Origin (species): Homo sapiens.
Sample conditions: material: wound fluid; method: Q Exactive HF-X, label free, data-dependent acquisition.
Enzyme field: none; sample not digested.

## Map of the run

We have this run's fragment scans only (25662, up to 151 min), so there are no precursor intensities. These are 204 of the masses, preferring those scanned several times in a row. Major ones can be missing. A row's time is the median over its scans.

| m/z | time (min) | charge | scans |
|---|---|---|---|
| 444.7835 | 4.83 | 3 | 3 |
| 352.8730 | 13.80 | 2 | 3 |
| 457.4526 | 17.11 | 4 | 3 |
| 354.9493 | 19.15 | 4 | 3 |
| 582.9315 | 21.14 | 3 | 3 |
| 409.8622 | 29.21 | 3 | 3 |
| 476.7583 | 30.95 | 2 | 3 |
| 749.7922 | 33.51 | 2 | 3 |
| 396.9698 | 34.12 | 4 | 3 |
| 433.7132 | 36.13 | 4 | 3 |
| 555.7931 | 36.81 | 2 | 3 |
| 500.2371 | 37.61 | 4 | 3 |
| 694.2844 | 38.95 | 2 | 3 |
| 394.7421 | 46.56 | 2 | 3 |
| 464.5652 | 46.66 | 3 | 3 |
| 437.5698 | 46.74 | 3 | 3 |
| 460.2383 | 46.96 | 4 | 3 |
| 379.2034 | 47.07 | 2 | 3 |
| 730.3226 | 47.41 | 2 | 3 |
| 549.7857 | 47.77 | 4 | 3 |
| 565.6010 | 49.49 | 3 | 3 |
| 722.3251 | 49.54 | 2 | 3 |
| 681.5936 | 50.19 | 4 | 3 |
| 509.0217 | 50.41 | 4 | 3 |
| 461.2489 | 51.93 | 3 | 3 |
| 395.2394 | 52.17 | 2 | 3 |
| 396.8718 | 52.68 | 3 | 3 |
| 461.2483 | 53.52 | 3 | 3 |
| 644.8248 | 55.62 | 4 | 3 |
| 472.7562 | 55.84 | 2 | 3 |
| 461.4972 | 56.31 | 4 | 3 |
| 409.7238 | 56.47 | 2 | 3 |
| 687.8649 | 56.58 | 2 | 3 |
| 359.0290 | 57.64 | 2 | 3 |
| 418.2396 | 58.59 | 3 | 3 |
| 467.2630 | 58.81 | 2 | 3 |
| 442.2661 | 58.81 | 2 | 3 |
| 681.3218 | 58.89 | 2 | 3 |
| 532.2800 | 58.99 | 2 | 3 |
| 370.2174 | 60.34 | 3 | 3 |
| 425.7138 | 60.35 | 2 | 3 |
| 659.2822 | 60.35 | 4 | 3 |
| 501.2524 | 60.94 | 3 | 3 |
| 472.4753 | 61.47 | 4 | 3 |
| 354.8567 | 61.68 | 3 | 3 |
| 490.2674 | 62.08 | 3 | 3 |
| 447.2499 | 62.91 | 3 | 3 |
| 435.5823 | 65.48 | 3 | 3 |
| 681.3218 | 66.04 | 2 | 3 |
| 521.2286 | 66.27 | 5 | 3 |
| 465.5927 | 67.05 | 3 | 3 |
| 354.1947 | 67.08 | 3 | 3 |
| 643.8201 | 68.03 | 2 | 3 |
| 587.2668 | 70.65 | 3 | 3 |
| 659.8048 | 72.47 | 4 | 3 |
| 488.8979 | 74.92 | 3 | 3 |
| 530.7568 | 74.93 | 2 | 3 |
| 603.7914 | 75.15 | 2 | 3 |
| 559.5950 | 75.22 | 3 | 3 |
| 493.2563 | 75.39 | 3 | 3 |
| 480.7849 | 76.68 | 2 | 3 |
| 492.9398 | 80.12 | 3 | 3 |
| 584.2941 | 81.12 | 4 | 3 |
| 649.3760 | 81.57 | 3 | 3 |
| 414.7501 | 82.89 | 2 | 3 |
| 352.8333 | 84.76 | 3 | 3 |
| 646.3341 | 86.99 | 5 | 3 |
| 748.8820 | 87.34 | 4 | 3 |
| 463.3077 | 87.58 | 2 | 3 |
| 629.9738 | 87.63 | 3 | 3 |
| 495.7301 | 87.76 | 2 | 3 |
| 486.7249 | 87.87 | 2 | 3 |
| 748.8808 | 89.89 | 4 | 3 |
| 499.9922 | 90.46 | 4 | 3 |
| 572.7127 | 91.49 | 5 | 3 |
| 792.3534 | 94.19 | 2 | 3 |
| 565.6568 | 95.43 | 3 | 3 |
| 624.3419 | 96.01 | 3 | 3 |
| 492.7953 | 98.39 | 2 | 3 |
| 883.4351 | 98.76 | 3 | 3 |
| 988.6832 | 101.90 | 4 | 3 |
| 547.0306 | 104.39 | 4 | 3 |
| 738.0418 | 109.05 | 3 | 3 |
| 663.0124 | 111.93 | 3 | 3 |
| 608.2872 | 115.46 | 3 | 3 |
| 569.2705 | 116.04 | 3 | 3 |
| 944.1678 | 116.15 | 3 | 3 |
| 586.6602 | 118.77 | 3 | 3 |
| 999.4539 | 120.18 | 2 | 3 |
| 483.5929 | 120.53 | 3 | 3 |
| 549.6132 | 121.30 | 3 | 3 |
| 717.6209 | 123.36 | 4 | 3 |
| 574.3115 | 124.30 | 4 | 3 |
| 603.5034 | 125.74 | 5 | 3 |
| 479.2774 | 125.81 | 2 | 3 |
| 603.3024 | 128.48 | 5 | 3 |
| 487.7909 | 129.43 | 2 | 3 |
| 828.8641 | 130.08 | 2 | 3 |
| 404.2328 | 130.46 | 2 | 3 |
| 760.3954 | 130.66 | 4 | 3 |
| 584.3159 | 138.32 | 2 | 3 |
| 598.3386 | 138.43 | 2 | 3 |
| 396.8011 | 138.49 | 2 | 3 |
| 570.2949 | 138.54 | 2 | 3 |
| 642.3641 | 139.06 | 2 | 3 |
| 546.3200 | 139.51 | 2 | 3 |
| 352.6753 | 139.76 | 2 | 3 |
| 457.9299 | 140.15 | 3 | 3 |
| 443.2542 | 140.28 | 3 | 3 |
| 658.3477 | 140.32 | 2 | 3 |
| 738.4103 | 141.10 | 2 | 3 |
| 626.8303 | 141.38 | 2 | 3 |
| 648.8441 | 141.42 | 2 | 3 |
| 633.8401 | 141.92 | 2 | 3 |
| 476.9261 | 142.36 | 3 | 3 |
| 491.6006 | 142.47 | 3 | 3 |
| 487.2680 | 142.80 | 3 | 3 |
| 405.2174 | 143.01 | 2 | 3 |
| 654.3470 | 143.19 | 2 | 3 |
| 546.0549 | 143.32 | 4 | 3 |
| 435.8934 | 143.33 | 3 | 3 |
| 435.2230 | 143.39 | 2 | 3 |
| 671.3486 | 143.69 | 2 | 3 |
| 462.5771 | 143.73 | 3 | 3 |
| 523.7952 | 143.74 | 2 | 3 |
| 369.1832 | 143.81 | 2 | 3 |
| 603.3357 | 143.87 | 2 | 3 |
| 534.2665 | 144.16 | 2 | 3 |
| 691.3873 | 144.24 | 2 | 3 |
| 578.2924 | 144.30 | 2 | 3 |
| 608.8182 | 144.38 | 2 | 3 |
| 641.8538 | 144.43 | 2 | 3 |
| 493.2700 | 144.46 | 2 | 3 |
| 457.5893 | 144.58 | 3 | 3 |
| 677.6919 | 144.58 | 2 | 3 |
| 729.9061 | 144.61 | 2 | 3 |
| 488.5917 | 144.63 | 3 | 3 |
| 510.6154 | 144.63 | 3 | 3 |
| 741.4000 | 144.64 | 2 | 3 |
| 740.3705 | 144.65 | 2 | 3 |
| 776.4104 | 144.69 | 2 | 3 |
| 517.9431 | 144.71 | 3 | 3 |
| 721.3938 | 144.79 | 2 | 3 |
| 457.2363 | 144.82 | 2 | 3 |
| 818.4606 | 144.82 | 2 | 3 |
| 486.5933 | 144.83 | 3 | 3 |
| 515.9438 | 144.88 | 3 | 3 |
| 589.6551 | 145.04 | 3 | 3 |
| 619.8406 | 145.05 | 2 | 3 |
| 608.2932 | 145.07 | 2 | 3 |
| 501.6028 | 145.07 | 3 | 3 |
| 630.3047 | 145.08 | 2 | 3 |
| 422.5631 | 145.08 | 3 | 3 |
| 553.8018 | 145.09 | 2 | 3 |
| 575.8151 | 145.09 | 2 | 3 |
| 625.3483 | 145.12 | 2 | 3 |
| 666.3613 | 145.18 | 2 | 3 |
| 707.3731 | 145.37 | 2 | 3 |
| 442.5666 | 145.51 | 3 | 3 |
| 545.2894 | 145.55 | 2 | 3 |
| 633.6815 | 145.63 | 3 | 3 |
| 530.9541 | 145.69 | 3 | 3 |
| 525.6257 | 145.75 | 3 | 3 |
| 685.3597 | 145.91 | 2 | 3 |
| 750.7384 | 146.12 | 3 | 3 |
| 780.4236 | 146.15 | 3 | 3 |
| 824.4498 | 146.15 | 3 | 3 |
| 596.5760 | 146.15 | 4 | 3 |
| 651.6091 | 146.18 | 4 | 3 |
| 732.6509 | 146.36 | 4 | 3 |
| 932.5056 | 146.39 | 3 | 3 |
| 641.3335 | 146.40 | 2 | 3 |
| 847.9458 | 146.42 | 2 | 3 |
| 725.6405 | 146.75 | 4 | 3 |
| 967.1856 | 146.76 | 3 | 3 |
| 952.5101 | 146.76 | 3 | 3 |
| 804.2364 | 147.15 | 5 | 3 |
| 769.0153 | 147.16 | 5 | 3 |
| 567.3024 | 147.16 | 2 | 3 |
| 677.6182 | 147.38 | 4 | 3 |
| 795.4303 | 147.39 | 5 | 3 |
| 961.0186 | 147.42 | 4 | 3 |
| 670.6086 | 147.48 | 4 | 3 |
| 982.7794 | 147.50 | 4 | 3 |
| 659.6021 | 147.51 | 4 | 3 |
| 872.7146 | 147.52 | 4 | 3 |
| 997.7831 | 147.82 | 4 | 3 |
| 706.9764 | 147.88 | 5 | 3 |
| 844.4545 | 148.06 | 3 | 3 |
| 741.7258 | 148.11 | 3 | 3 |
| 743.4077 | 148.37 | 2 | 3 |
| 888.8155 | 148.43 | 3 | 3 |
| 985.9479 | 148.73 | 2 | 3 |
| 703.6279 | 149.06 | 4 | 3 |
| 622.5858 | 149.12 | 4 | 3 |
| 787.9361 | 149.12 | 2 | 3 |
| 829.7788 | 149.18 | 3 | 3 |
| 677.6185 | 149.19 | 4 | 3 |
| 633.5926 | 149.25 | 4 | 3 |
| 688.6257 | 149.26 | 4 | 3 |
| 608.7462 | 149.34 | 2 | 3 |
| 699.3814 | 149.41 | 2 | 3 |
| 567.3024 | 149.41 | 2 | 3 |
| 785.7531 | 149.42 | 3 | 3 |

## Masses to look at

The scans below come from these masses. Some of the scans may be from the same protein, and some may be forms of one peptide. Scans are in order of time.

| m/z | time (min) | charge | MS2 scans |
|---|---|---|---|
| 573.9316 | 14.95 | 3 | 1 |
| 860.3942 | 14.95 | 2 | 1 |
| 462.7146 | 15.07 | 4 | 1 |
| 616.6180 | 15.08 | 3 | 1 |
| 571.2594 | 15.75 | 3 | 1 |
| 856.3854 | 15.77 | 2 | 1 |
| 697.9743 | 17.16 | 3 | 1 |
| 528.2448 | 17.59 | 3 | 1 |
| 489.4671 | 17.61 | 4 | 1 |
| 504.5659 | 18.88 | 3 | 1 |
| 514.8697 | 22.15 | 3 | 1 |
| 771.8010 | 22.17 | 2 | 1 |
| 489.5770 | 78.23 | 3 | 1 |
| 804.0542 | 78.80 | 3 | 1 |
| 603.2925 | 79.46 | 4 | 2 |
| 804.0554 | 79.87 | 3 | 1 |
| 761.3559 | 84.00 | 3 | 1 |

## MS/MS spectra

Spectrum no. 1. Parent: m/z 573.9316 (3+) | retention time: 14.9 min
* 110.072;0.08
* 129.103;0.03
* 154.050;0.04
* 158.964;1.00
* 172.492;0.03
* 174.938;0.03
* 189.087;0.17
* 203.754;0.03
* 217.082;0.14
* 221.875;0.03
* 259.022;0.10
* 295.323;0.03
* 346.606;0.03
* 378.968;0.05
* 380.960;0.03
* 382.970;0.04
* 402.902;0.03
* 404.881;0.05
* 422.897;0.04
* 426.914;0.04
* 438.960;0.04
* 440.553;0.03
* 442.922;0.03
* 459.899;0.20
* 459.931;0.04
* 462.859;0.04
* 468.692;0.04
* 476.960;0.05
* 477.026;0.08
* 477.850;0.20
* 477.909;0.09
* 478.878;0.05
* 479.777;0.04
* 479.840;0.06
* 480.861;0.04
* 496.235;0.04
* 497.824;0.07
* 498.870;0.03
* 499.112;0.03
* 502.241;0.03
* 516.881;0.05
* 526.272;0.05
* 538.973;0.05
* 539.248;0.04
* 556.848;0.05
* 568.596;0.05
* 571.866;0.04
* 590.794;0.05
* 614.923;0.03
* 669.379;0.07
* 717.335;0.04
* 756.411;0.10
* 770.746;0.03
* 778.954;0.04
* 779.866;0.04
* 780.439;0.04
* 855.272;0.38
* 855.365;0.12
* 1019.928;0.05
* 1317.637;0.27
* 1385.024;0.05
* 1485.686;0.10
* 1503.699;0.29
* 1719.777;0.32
Annotated peaks: 669.379 [y6], 756.411 [y7 +S], 526.272 [y10(2+) +GTH], 590.794 [y11(2+) +E], 1317.637 [y12 +H], 1503.699 [y14 +AD], 217.082 [b2 +SE], 1485.686 [y14-H2O], 189.087 [a2], 1719.777 [precursor], 110.072 [H immonium]
Peptide: SEADHEGTHSTKRGHA (0.90)
Source protein: Fibrinogen alpha chain (FGA, P02671)

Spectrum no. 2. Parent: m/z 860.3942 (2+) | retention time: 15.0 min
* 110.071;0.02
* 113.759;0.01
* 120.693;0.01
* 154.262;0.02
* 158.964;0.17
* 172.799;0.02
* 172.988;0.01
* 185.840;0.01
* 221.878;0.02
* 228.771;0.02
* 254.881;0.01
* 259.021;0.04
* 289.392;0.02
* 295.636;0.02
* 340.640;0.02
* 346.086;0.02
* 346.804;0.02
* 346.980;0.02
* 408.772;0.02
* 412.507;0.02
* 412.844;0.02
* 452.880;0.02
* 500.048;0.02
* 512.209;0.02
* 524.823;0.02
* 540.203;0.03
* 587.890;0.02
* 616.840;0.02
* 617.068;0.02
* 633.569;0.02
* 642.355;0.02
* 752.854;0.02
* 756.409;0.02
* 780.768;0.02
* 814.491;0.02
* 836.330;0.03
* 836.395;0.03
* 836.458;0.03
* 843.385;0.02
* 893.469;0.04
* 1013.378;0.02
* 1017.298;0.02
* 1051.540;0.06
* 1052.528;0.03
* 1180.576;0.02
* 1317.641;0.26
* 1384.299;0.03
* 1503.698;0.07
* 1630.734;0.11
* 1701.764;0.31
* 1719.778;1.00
The same neutral mass as scan 1, in a different charge state and at about the same time. Recurring here: scan 1's y7, y12 and y14.
Annotated peaks: 756.409 [y7], 893.469 [y8 +H], 1051.540 [y10 +GT], 1180.576 [y11 +E], 1317.641 [y12 +H], 1503.698 [y14 +AD], 540.203 [b5], 1630.734 [b15], 512.209 [a5], 1719.778 [precursor], 110.071 [H immonium]
Peptide: SEADHEGTHSTKRGHA (0.90)
Source protein: Fibrinogen alpha chain (FGA, P02671)

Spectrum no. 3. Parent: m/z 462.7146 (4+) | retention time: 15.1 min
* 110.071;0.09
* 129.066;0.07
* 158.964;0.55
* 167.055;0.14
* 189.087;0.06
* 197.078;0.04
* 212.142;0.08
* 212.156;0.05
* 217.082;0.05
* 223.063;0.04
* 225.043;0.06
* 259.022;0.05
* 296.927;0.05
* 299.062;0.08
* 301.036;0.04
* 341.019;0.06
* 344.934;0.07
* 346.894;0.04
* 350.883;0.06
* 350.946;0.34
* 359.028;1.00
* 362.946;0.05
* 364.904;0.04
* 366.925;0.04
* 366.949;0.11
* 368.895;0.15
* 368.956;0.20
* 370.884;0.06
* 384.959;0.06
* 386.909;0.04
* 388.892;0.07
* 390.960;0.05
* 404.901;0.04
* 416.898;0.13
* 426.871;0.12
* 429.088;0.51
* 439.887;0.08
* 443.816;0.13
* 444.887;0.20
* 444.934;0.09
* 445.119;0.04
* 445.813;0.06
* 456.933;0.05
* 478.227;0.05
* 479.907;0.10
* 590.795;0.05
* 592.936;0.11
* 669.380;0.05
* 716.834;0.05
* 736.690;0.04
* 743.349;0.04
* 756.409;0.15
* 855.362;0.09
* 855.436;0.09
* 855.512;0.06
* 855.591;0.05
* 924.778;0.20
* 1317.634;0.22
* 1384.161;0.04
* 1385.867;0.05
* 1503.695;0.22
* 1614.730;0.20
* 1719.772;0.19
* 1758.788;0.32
Against scan 2, the neutral mass is about 128.06 Da heavier. Shared peaks include scan 2's y7, y12 and y14. Moved by the same mass: that scan's b15 to 1758.788 (b17 here).
Annotated peaks: 669.380 [y6], 756.409 [y7 +S], 590.795 [y11(2+)], 1317.634 [y12 +H], 439.887 [y12(3+)], 716.834 [y13(2+) +D], 478.227 [y13(3+)], 1503.695 [y14 +A], 1719.772 [y16 +SE], 592.936 [y17(3+) +G], 129.066 [b2 +AG], 1758.788 [b17], 743.349 [y14-H2O(2+)], 1614.730 [y15-H2O], 110.071 [H immonium]
Peptide: AGSEADHEGTHSTKRGHA (0.99)
Source protein: Fibrinogen alpha chain (FGA, P02671)

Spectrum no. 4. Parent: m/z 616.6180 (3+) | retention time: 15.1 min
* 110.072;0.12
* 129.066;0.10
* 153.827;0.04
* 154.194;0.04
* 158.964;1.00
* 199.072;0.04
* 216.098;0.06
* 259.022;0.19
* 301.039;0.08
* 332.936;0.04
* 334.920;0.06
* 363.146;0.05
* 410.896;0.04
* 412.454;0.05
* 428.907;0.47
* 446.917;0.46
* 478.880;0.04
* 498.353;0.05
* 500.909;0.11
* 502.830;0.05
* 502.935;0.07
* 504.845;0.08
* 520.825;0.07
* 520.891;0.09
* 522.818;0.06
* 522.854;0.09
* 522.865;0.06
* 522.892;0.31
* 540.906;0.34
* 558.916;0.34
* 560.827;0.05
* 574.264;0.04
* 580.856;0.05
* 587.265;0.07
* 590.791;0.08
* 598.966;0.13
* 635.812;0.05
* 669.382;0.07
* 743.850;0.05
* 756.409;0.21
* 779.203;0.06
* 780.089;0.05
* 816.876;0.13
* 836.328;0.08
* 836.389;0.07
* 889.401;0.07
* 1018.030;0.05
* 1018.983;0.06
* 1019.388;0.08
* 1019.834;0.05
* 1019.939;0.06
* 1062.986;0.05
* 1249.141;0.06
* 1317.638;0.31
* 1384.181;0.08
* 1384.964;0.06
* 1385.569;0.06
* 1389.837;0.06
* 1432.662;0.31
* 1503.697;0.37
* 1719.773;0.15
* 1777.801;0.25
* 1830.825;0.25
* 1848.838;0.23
The same neutral mass as scan 3, at another charge and at about the same time. The peaks in common include that scan's b2, y6, y7, y11(2+), y12, y14 and y16.
Annotated peaks: 669.382 [y6], 756.409 [y7 +S], 590.791 [y11(2+)], 1317.638 [y12 +H], 1432.662 [y13 +D], 1503.697 [y14 +A], 816.876 [y15(2+) +E], 1719.773 [y16 +S], 129.066 [b2 +AG], 216.098 [b3 +S], 110.072 [H immonium]
Peptide: AGSEADHEGTHSTKRGHA (0.90)
Source protein: Fibrinogen alpha chain (FGA, P02671)

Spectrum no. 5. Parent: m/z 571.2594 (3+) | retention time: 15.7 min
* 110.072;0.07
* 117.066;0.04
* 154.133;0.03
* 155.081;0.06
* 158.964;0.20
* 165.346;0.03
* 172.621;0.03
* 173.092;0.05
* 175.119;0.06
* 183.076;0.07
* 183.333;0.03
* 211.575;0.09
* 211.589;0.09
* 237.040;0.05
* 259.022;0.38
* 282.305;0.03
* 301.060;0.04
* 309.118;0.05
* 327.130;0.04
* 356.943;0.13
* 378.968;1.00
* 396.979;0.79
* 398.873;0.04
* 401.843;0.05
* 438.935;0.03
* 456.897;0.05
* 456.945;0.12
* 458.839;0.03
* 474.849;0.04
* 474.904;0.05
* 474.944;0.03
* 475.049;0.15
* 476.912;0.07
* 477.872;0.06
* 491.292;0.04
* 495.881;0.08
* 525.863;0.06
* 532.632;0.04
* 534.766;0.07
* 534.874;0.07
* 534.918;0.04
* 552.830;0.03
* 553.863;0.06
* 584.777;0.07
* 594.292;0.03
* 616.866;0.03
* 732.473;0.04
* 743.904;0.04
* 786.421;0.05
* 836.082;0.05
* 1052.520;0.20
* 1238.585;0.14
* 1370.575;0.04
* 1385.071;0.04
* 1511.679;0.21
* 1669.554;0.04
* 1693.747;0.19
Annotated peaks: 175.119 [y1 +R], 491.292 [y4 +STK], 786.421 [y7 +GTH], 1052.520 [y9 +HE], 1238.585 [y11 +AD], 1511.679 [y14 +GSE], 183.076 [b2-H2O], 327.130 [b4-H2O], 173.092 [a2], 110.072 [H immonium]
Peptide: EAGSEADHEGTHSTKR (0.90)
Source protein: Fibrinogen alpha chain (FGA, P02671)

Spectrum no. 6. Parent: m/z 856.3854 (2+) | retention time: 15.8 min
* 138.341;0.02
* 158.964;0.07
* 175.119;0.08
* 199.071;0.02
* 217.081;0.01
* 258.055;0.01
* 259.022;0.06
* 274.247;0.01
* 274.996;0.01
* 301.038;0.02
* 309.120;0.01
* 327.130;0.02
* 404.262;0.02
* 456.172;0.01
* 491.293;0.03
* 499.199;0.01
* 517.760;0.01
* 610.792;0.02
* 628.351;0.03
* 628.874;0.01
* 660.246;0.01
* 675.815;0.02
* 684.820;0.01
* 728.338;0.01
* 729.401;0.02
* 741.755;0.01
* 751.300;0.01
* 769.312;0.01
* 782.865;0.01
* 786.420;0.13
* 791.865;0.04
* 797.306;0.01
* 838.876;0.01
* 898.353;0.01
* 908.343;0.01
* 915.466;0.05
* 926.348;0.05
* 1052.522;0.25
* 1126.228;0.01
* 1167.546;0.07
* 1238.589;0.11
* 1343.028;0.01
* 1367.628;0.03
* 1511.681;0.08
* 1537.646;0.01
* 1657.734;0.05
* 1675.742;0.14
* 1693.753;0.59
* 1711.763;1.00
Same neutral mass as scan 5, in a different charge state and at about the same time. The peaks in common include scan 5's y1, y4, y7, y9, y11 and y14.
Annotated peaks: 175.119 [y1 +R], 404.262 [y3 +TK], 491.293 [y4 +S], 628.351 [y5 +H], 729.401 [y6 +T], 786.420 [y7 +G], 915.466 [y8 +E], 1052.522 [y9 +H], 1167.546 [y10 +D], 1238.589 [y11 +A], 1367.628 [y12 +E], 1511.681 [y14 +GS], 791.865 [y15(2+) +A], 660.246 [b7], 797.306 [b8 +H], 926.348 [b9 +E], 1537.646 [b15], 517.760 [y9-H2O(2+)], 610.792 [y11-H2O(2+)], 782.865 [y15-H2O(2+)], 327.130 [b4-H2O], 456.172 [b5-H2O], 908.343 [b9-H2O], 769.312 [a8], 898.353 [a9], 1711.763 [precursor]
Peptide: EAGSEADHEGTHSTKR (0.99)
Source protein: Fibrinogen alpha chain (FGA, P02671)

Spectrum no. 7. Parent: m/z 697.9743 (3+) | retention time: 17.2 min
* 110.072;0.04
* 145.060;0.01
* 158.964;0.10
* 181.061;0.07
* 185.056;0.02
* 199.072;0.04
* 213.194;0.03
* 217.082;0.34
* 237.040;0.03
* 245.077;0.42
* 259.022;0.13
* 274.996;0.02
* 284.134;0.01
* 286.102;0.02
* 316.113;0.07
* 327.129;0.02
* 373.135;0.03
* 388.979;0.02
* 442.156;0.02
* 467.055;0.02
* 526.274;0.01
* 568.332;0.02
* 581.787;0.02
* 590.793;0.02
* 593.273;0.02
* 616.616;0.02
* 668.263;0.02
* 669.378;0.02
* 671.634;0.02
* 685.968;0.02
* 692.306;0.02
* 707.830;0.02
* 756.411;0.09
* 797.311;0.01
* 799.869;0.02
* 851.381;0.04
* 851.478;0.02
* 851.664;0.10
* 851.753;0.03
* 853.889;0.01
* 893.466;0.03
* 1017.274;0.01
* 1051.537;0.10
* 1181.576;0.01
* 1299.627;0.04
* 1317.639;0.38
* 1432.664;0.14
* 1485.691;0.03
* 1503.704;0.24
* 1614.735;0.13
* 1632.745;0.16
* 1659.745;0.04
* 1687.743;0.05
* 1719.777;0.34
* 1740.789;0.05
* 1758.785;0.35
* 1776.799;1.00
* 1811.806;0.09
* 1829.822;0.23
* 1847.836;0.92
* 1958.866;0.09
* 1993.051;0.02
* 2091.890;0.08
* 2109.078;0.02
Compared with scan 4, this peptide measures about 244.07 Da heavier. Shared peaks include that scan's y6, y7, y11(2+), y12, y13, y14 and y16. Moved by the same mass: that scan's b2 to 373.135 (b4 here).
Annotated peaks: 284.134 [y3 +GHA], 568.332 [y5 +KR], 669.378 [y6 +T], 756.411 [y7 +S], 893.466 [y8 +H], 1051.537 [y10 +GT], 526.274 [y10(2+)], 590.793 [y11(2+) +E], 1317.639 [y12 +H], 1432.664 [y13 +D], 1503.704 [y14 +A], 1632.745 [y15 +E], 1719.777 [y16 +S], 1776.799 [y17 +G], 1847.836 [y18 +A], 616.616 [y18(3+)], 245.077 [b2 +DE], 316.113 [b3 +A], 373.135 [b4 +G], 581.787 [y11-H2O(2+)], 1299.627 [y12-H2O], 707.830 [y13-H2O(2+)], 1485.691 [y14-H2O], 1614.735 [y15-H2O], 851.381 [y16-H2O(2+)], 1758.785 [y17-H2O], 1829.822 [y18-H2O], 1958.866 [y19-H2O], 442.156 [b5-H2O], 217.082 [a2], 145.060 [int GS], 110.072 [H immonium]
Peptide: DEAGSEADHEGTHSTKRGHA (0.99)
Source protein: Fibrinogen alpha chain (FGA, P02671)

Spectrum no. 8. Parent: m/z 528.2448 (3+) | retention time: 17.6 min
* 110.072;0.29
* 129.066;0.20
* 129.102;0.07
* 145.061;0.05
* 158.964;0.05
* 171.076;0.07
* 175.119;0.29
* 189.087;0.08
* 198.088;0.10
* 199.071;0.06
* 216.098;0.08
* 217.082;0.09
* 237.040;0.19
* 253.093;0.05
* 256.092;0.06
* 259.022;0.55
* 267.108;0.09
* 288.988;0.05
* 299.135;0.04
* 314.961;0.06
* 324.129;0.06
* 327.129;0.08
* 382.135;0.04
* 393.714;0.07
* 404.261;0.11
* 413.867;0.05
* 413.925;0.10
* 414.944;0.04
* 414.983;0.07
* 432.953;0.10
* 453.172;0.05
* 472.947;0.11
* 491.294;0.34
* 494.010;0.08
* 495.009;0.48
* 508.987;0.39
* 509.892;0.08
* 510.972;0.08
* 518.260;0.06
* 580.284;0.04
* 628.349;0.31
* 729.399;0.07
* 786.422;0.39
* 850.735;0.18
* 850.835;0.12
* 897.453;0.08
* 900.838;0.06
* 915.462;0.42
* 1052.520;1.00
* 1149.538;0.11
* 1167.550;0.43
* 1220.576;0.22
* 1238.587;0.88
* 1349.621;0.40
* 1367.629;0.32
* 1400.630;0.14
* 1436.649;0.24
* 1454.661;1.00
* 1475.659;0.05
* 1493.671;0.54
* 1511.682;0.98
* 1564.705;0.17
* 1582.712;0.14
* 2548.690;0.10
Compared with scan 6, this peptide measures about 129.04 Da lighter. The peaks in common include scan 6's y6, y7, y8, y9, y10, y11, y12 and y14.
Annotated peaks: 175.119 [y1 +R], 404.261 [y3 +TK], 491.294 [y4 +S], 628.349 [y5 +H], 729.399 [y6 +T], 786.422 [y7 +G], 393.714 [y7(2+)], 915.462 [y8 +E], 1052.520 [y9 +H], 1167.550 [y10 +D], 1238.587 [y11 +A], 1367.629 [y12 +E], 1454.661 [y13 +S], 1511.682 [y14 +G], 129.066 [b2 +AG], 216.098 [b3 +S], 897.453 [y8-H2O], 1149.538 [y10-H2O], 1220.576 [y11-H2O], 1349.621 [y12-H2O], 1436.649 [y13-H2O], 1493.671 [y14-H2O], 198.088 [b3-H2O], 327.129 [b4-H2O], 1582.712 [precursor], 145.061 [int GS], 171.076 [int ST-H2O], 189.087 [int ST], 199.071 [int SE-H2O], 217.082 [int SE], 253.093 [int DH], 267.108 [int HE], 324.129 [int ADH], 382.135 [int DHE], 453.172 [int EADH], 110.072 [H immonium]
Peptide: AGSEADHEGTHSTKR (0.99)
Source protein: Fibrinogen alpha chain (FGA, P02671)

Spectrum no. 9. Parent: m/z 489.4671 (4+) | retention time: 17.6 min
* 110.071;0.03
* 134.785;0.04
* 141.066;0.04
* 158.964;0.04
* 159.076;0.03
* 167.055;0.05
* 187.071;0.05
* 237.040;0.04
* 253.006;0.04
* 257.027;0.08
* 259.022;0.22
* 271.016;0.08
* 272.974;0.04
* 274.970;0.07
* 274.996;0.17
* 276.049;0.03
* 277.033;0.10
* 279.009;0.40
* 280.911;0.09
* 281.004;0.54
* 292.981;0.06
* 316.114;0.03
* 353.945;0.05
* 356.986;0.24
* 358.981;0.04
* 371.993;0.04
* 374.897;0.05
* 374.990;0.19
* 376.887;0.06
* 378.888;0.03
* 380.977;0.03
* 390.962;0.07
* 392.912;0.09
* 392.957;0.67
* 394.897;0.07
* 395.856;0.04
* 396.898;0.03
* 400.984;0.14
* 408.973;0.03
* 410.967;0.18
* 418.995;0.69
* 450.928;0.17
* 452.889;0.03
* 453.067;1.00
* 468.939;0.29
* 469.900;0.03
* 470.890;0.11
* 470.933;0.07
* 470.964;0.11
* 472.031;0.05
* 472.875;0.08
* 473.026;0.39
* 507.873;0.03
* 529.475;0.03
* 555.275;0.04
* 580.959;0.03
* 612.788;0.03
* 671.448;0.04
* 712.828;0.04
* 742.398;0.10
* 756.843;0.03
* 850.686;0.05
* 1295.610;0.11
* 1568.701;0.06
Annotated peaks: 555.275 [y10(2+)], 612.788 [y11(2+) +D], 1295.610 [y12 +A], 712.828 [y13(2+) +E], 1568.701 [y15 +GS], 187.071 [b2 +AD], 316.114 [b3 +E], 159.076 [a2], 110.071 [H immonium]
Peptide: ADEAGSEADHEGTHSTKRG (0.90)
Source protein: Fibrinogen alpha chain (FGA, P02671)

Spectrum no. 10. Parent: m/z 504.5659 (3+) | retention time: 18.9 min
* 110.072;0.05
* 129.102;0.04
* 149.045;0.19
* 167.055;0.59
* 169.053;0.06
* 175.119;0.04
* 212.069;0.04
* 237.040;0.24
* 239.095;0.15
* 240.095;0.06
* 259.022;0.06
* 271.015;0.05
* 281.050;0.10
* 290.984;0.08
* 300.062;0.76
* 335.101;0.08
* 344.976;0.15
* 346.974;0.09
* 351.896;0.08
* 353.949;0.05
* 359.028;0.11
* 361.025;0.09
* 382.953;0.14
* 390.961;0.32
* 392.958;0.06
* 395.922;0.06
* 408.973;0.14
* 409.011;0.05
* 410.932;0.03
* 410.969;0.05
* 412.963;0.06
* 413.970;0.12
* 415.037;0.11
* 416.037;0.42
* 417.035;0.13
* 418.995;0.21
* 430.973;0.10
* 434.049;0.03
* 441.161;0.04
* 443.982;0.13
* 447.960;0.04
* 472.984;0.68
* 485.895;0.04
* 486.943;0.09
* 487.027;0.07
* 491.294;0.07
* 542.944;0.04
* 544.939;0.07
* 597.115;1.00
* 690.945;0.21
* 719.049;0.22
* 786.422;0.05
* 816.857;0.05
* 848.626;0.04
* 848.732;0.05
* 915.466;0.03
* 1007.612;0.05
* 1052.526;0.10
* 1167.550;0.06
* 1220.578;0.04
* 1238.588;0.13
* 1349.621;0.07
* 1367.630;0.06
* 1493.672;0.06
Relative to scan 8, this peptide measures about 71.04 Da lighter. Shared peaks include that scan's y1, y4, y7, y8, y9, y10, y11 and y12.
Annotated peaks: 175.119 [y1 +R], 491.294 [y4 +STK], 786.422 [y7 +GTH], 915.466 [y8 +E], 1052.526 [y9 +H], 1167.550 [y10 +D], 1238.588 [y11 +A], 1367.630 [y12 +E], 1220.578 [y11-H2O], 1349.621 [y12-H2O], 110.072 [H immonium]
Peptide: GSEADHEGTHSTKR (0.90)
Source protein: Fibrinogen alpha chain (FGA, P02671)

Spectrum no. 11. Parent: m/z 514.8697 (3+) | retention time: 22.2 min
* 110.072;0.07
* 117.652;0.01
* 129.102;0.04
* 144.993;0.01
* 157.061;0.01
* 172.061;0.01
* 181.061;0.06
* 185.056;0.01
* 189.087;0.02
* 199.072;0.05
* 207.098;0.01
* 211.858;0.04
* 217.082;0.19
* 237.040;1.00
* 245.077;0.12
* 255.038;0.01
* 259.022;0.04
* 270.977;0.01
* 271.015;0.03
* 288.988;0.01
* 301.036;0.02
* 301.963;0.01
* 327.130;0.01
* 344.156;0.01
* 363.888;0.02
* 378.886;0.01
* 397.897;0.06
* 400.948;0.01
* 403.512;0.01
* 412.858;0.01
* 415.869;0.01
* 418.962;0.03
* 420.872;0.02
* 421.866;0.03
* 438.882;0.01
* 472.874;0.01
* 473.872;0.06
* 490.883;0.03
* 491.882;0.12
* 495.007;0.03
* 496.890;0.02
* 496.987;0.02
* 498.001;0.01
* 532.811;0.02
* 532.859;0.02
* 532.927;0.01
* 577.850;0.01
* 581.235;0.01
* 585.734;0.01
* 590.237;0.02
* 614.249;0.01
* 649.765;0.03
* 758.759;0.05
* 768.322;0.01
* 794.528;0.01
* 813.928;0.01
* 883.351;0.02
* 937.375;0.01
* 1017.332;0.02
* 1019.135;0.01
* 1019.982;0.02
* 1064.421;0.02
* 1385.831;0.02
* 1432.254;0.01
Against scan 7, this peptide measures about 549.31 Da lighter. The peaks in common include that scan's b2. Moved by the same mass: scan 7's y7 to 207.098 (y2 here), y8 to 344.156 (y3 here), y12 to 768.322 (y7 here), y13 to 883.351 (y8 here).
Annotated peaks: 207.098 [y2 +ST], 344.156 [y3 +H], 768.322 [y7], 883.351 [y8 +D], 585.734 [y11(2+) +SEA], 614.249 [y12(2+) +G], 649.765 [y13(2+) +A], 245.077 [b2 +DE], 189.087 [y2-H2O], 217.082 [a2], 110.072 [H immonium]
Peptide: DEAGSEADHEGTHST (0.99)
Source protein: Fibrinogen alpha chain (FGA, P02671)

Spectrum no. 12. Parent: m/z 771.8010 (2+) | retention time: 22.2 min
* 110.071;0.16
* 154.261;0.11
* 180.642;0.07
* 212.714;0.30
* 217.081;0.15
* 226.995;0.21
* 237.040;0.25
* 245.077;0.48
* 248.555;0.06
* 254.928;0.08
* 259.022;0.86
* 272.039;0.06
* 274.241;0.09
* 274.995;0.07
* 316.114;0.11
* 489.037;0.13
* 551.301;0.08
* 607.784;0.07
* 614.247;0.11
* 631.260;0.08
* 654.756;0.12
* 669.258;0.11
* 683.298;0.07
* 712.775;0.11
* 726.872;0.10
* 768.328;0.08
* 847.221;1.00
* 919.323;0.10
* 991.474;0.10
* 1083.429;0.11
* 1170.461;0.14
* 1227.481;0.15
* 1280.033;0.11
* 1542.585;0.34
The same neutral mass as scan 11, in a different charge state and at about the same time. The peaks in common include scan 11's b2, y7 and y12(2+).
Annotated peaks: 631.260 [y6], 768.328 [y7 +H], 1083.429 [y10 +EAD], 1170.461 [y11 +S], 1227.481 [y12 +G], 614.247 [y12(2+)], 245.077 [b2 +DE], 316.114 [b3 +A], 217.081 [a2], 1542.585 [precursor], 110.071 [H immonium]
Peptide: DEAGSEADHEGTHST (0.90)
Source protein: Fibrinogen alpha chain (FGA, P02671)

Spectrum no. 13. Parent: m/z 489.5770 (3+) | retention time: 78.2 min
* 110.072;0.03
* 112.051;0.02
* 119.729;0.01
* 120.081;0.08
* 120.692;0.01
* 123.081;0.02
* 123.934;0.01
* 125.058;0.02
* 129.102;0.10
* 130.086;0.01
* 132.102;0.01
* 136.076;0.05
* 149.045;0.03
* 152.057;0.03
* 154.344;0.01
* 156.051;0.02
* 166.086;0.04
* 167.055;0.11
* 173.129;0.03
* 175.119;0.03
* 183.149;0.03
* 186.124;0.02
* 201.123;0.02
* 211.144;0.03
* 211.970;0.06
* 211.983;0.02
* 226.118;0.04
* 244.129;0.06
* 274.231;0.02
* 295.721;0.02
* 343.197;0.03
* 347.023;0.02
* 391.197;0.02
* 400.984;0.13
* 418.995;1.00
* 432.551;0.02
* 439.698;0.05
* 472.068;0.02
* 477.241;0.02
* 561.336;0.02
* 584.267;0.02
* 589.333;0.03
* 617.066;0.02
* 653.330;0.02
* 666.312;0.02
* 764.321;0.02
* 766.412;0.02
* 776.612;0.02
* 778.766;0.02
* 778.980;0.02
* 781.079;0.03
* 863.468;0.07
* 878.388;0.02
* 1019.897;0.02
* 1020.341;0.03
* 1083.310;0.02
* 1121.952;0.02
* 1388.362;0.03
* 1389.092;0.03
Annotated peaks: 166.086 [y1 +F], 666.312 [y5], 878.388 [y7 +PD], 439.698 [y7(2+)], 244.129 [b2 +KD], 343.197 [b3 +V], 589.333 [b5 +FV], 226.118 [b2-H2O], 561.336 [a5], 120.081 [F immonium]
Peptide: KDVFVPDDKQEF (0.90)
Source protein: Myosin-7 (MYH7, P12883)

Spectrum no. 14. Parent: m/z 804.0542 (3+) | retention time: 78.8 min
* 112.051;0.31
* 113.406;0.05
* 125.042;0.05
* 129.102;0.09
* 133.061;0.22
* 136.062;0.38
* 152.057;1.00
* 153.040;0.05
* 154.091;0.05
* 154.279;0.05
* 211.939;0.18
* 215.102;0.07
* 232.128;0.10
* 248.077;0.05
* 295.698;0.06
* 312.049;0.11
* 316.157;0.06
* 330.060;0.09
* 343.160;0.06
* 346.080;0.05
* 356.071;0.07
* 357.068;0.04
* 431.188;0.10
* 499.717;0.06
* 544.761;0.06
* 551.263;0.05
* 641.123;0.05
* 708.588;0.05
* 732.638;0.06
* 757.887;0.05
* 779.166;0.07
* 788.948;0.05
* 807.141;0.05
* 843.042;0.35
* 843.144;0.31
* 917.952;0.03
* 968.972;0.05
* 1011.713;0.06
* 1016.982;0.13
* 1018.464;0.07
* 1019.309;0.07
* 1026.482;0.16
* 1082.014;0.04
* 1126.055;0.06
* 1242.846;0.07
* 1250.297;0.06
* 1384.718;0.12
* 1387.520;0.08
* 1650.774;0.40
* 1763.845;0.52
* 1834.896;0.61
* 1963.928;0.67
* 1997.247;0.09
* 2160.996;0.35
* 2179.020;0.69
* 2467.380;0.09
Annotated peaks: 133.061 [y1 +N], 232.128 [y2 +V], 1650.774 [b14], 1763.845 [b15 +I], 1834.896 [b16 +A], 917.952 [b16(2+)], 1963.928 [b17 +E], 2179.020 [b19 +SQ], 215.102 [y2-NH3], 343.160 [y3-NH3], 1016.982 [b18-H2O(2+)], 2160.996 [b19-H2O]
Peptide: KVQHELDEAEERADIAESQVN (0.90)
Source protein: Myosin-7 (MYH7, P12883) (or a close relative)

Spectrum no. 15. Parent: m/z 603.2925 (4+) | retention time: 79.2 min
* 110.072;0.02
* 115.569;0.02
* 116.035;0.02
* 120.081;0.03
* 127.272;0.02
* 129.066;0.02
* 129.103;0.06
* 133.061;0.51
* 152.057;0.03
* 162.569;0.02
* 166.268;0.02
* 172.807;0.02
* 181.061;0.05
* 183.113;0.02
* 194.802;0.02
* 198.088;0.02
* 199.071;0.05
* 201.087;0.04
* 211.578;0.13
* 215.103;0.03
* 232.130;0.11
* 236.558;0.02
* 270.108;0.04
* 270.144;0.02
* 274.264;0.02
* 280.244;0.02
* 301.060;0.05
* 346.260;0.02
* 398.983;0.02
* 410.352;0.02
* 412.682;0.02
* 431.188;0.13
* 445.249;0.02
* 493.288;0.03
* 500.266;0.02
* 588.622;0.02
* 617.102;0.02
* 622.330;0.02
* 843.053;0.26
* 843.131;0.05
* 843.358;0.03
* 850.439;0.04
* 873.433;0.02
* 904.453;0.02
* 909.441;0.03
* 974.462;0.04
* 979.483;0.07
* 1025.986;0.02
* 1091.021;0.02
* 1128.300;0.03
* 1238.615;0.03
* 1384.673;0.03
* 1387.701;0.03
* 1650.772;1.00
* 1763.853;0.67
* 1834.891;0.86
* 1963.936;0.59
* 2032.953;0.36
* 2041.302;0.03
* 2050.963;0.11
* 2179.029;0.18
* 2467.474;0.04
The same neutral mass as scan 14, at another charge and at about the same time. Shared peaks include that scan's b14, b15, b16, b17, b19, y1 and y2.
Annotated peaks: 133.061 [y1 +N], 232.130 [y2 +V], 493.288 [b4], 622.330 [b5 +E], 850.439 [b7 +LD], 979.483 [b8 +E], 1650.772 [b14], 1763.853 [b15 +I], 588.622 [b15(3+)], 1834.891 [b16 +A], 1963.936 [b17 +E], 2050.963 [b18 +S], 1025.986 [b18(2+)], 2179.029 [b19 +Q], 116.035 [y1-NH3], 215.103 [y2-NH3], 873.433 [b15-H2O(2+)], 909.441 [b16-NH3(2+)], 2032.953 [b18-H2O], 201.087 [int EA], 110.072 [H immonium]
Peptide: KVQHELDEAEERADIAESQVN (0.99)
Source protein: Myosin-7 (MYH7, P12883) (or a close relative)

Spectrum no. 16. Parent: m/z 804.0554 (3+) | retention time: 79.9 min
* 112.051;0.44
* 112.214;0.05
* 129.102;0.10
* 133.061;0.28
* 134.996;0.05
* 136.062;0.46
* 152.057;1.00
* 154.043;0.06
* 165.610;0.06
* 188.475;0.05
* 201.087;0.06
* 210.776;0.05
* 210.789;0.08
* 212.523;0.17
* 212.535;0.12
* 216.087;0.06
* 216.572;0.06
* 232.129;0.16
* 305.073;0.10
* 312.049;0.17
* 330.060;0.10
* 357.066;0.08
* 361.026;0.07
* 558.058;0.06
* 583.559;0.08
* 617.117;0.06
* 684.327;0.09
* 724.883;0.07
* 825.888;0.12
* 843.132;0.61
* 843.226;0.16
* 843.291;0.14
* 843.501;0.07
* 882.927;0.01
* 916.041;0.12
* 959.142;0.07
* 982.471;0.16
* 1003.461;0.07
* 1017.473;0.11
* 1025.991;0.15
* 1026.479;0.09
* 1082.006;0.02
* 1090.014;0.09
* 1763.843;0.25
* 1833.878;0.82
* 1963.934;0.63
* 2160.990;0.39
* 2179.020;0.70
The same neutral mass as scan 15, at another charge. The peaks in common include scan 15's b15, b17, b18(2+), b19, y1 and y2.
Annotated peaks: 133.061 [y1 +N], 232.129 [y2 +V], 825.888 [b14(2+)], 1763.843 [b15 +I], 1963.934 [b17 +AE], 982.471 [b17(2+)], 1025.991 [b18(2+) +S], 2179.020 [b19 +Q], 1090.014 [b19(2+)], 1017.473 [b18-NH3(2+)]
Peptide: KVQHELDEAEERADIAESQVN (0.90)
Source protein: Myosin-7 (MYH7, P12883) (or a close relative)

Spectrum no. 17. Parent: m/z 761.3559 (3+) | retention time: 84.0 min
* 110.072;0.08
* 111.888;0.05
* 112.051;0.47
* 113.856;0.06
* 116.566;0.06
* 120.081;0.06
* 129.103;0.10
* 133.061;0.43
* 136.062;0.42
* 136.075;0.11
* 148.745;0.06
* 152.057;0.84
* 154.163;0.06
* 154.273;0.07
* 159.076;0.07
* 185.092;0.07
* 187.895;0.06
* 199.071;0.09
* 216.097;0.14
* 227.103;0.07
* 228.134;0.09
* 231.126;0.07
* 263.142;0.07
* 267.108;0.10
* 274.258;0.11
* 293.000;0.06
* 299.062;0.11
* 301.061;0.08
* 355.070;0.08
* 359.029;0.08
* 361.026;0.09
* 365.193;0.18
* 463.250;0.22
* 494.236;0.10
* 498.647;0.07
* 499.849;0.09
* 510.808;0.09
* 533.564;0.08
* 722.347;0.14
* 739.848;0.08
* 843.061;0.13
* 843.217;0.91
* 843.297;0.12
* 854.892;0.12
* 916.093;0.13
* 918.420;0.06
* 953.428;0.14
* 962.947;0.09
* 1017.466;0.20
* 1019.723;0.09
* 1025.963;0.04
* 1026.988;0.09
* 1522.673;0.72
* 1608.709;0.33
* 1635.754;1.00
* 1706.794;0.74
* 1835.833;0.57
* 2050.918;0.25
Compared with scan 14, the neutral mass is about 128.09 Da lighter. Recurring here: that scan's y1. Shifted by that mass: that scan's b14 to 1522.673 (b13 here), b15 to 1635.754 (b14 here), b16 to 1706.794 (b15 here), b17 to 1835.833 (b16 here), b19 to 2050.918 (b18 here).
Annotated peaks: 133.061 [y1 +N], 228.134 [b2 +VQ], 365.193 [b3 +H], 494.236 [b4 +E], 722.347 [b6 +LD], 1522.673 [b13], 1635.754 [b14 +I], 1706.794 [b15 +A], 1835.833 [b16 +E], 918.420 [b16(2+)], 2050.918 [b18 +SQ], 1025.963 [b18(2+)], 953.428 [b17-NH3(2+)], 216.097 [int SQ], 267.108 [int HE], 110.072 [H immonium]
Peptide: VQHELDEAEERADIAESQVN (0.99)
Source protein: Myosin-7 (MYH7, P12883) (or a close relative)

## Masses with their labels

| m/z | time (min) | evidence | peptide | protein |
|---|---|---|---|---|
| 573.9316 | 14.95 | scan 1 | SEADHEGTHSTKRGHA | FGA |
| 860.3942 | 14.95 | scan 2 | SEADHEGTHSTKRGHA | FGA |
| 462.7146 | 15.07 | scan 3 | AGSEADHEGTHSTKRGHA | FGA |
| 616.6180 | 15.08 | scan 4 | AGSEADHEGTHSTKRGHA | FGA |
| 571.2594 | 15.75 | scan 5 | EAGSEADHEGTHSTKR | FGA |
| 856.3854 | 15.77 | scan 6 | EAGSEADHEGTHSTKR | FGA |
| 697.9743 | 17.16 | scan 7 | DEAGSEADHEGTHSTKRGHA | FGA |
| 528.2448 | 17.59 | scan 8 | AGSEADHEGTHSTKR | FGA |
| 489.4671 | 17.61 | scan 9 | ADEAGSEADHEGTHSTKRG | FGA |
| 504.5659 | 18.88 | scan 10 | GSEADHEGTHSTKR | FGA |
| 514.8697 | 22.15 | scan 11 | DEAGSEADHEGTHST | FGA |
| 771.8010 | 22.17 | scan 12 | DEAGSEADHEGTHST | FGA |
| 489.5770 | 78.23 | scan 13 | KDVFVPDDKQEF | MYH7 |
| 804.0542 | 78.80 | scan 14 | KVQHELDEAEERADIAESQVN | MYH7 (or a close relative) |
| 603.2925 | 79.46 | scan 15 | KVQHELDEAEERADIAESQVN | MYH7 (or a close relative) |
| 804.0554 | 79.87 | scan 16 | KVQHELDEAEERADIAESQVN | MYH7 (or a close relative) |
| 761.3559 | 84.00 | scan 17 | VQHELDEAEERADIAESQVN | MYH7 (or a close relative) |

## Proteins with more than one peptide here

- Scans 1, 2, 3, 4, 5, 6, 7, 8, 9, 10, 11 and 12: 8 peptides of Fibrinogen alpha chain (FGA, P02671). These scans cover residues 604-624 of its 866 residues.
- Scans 13, 14, 15, 16 and 17: 3 peptides of Myosin-7 (MYH7, P12883). These scans cover residues 35-46 and 1898-1918 of its 1935 residues. 2 of the peptides could also come from a close relative.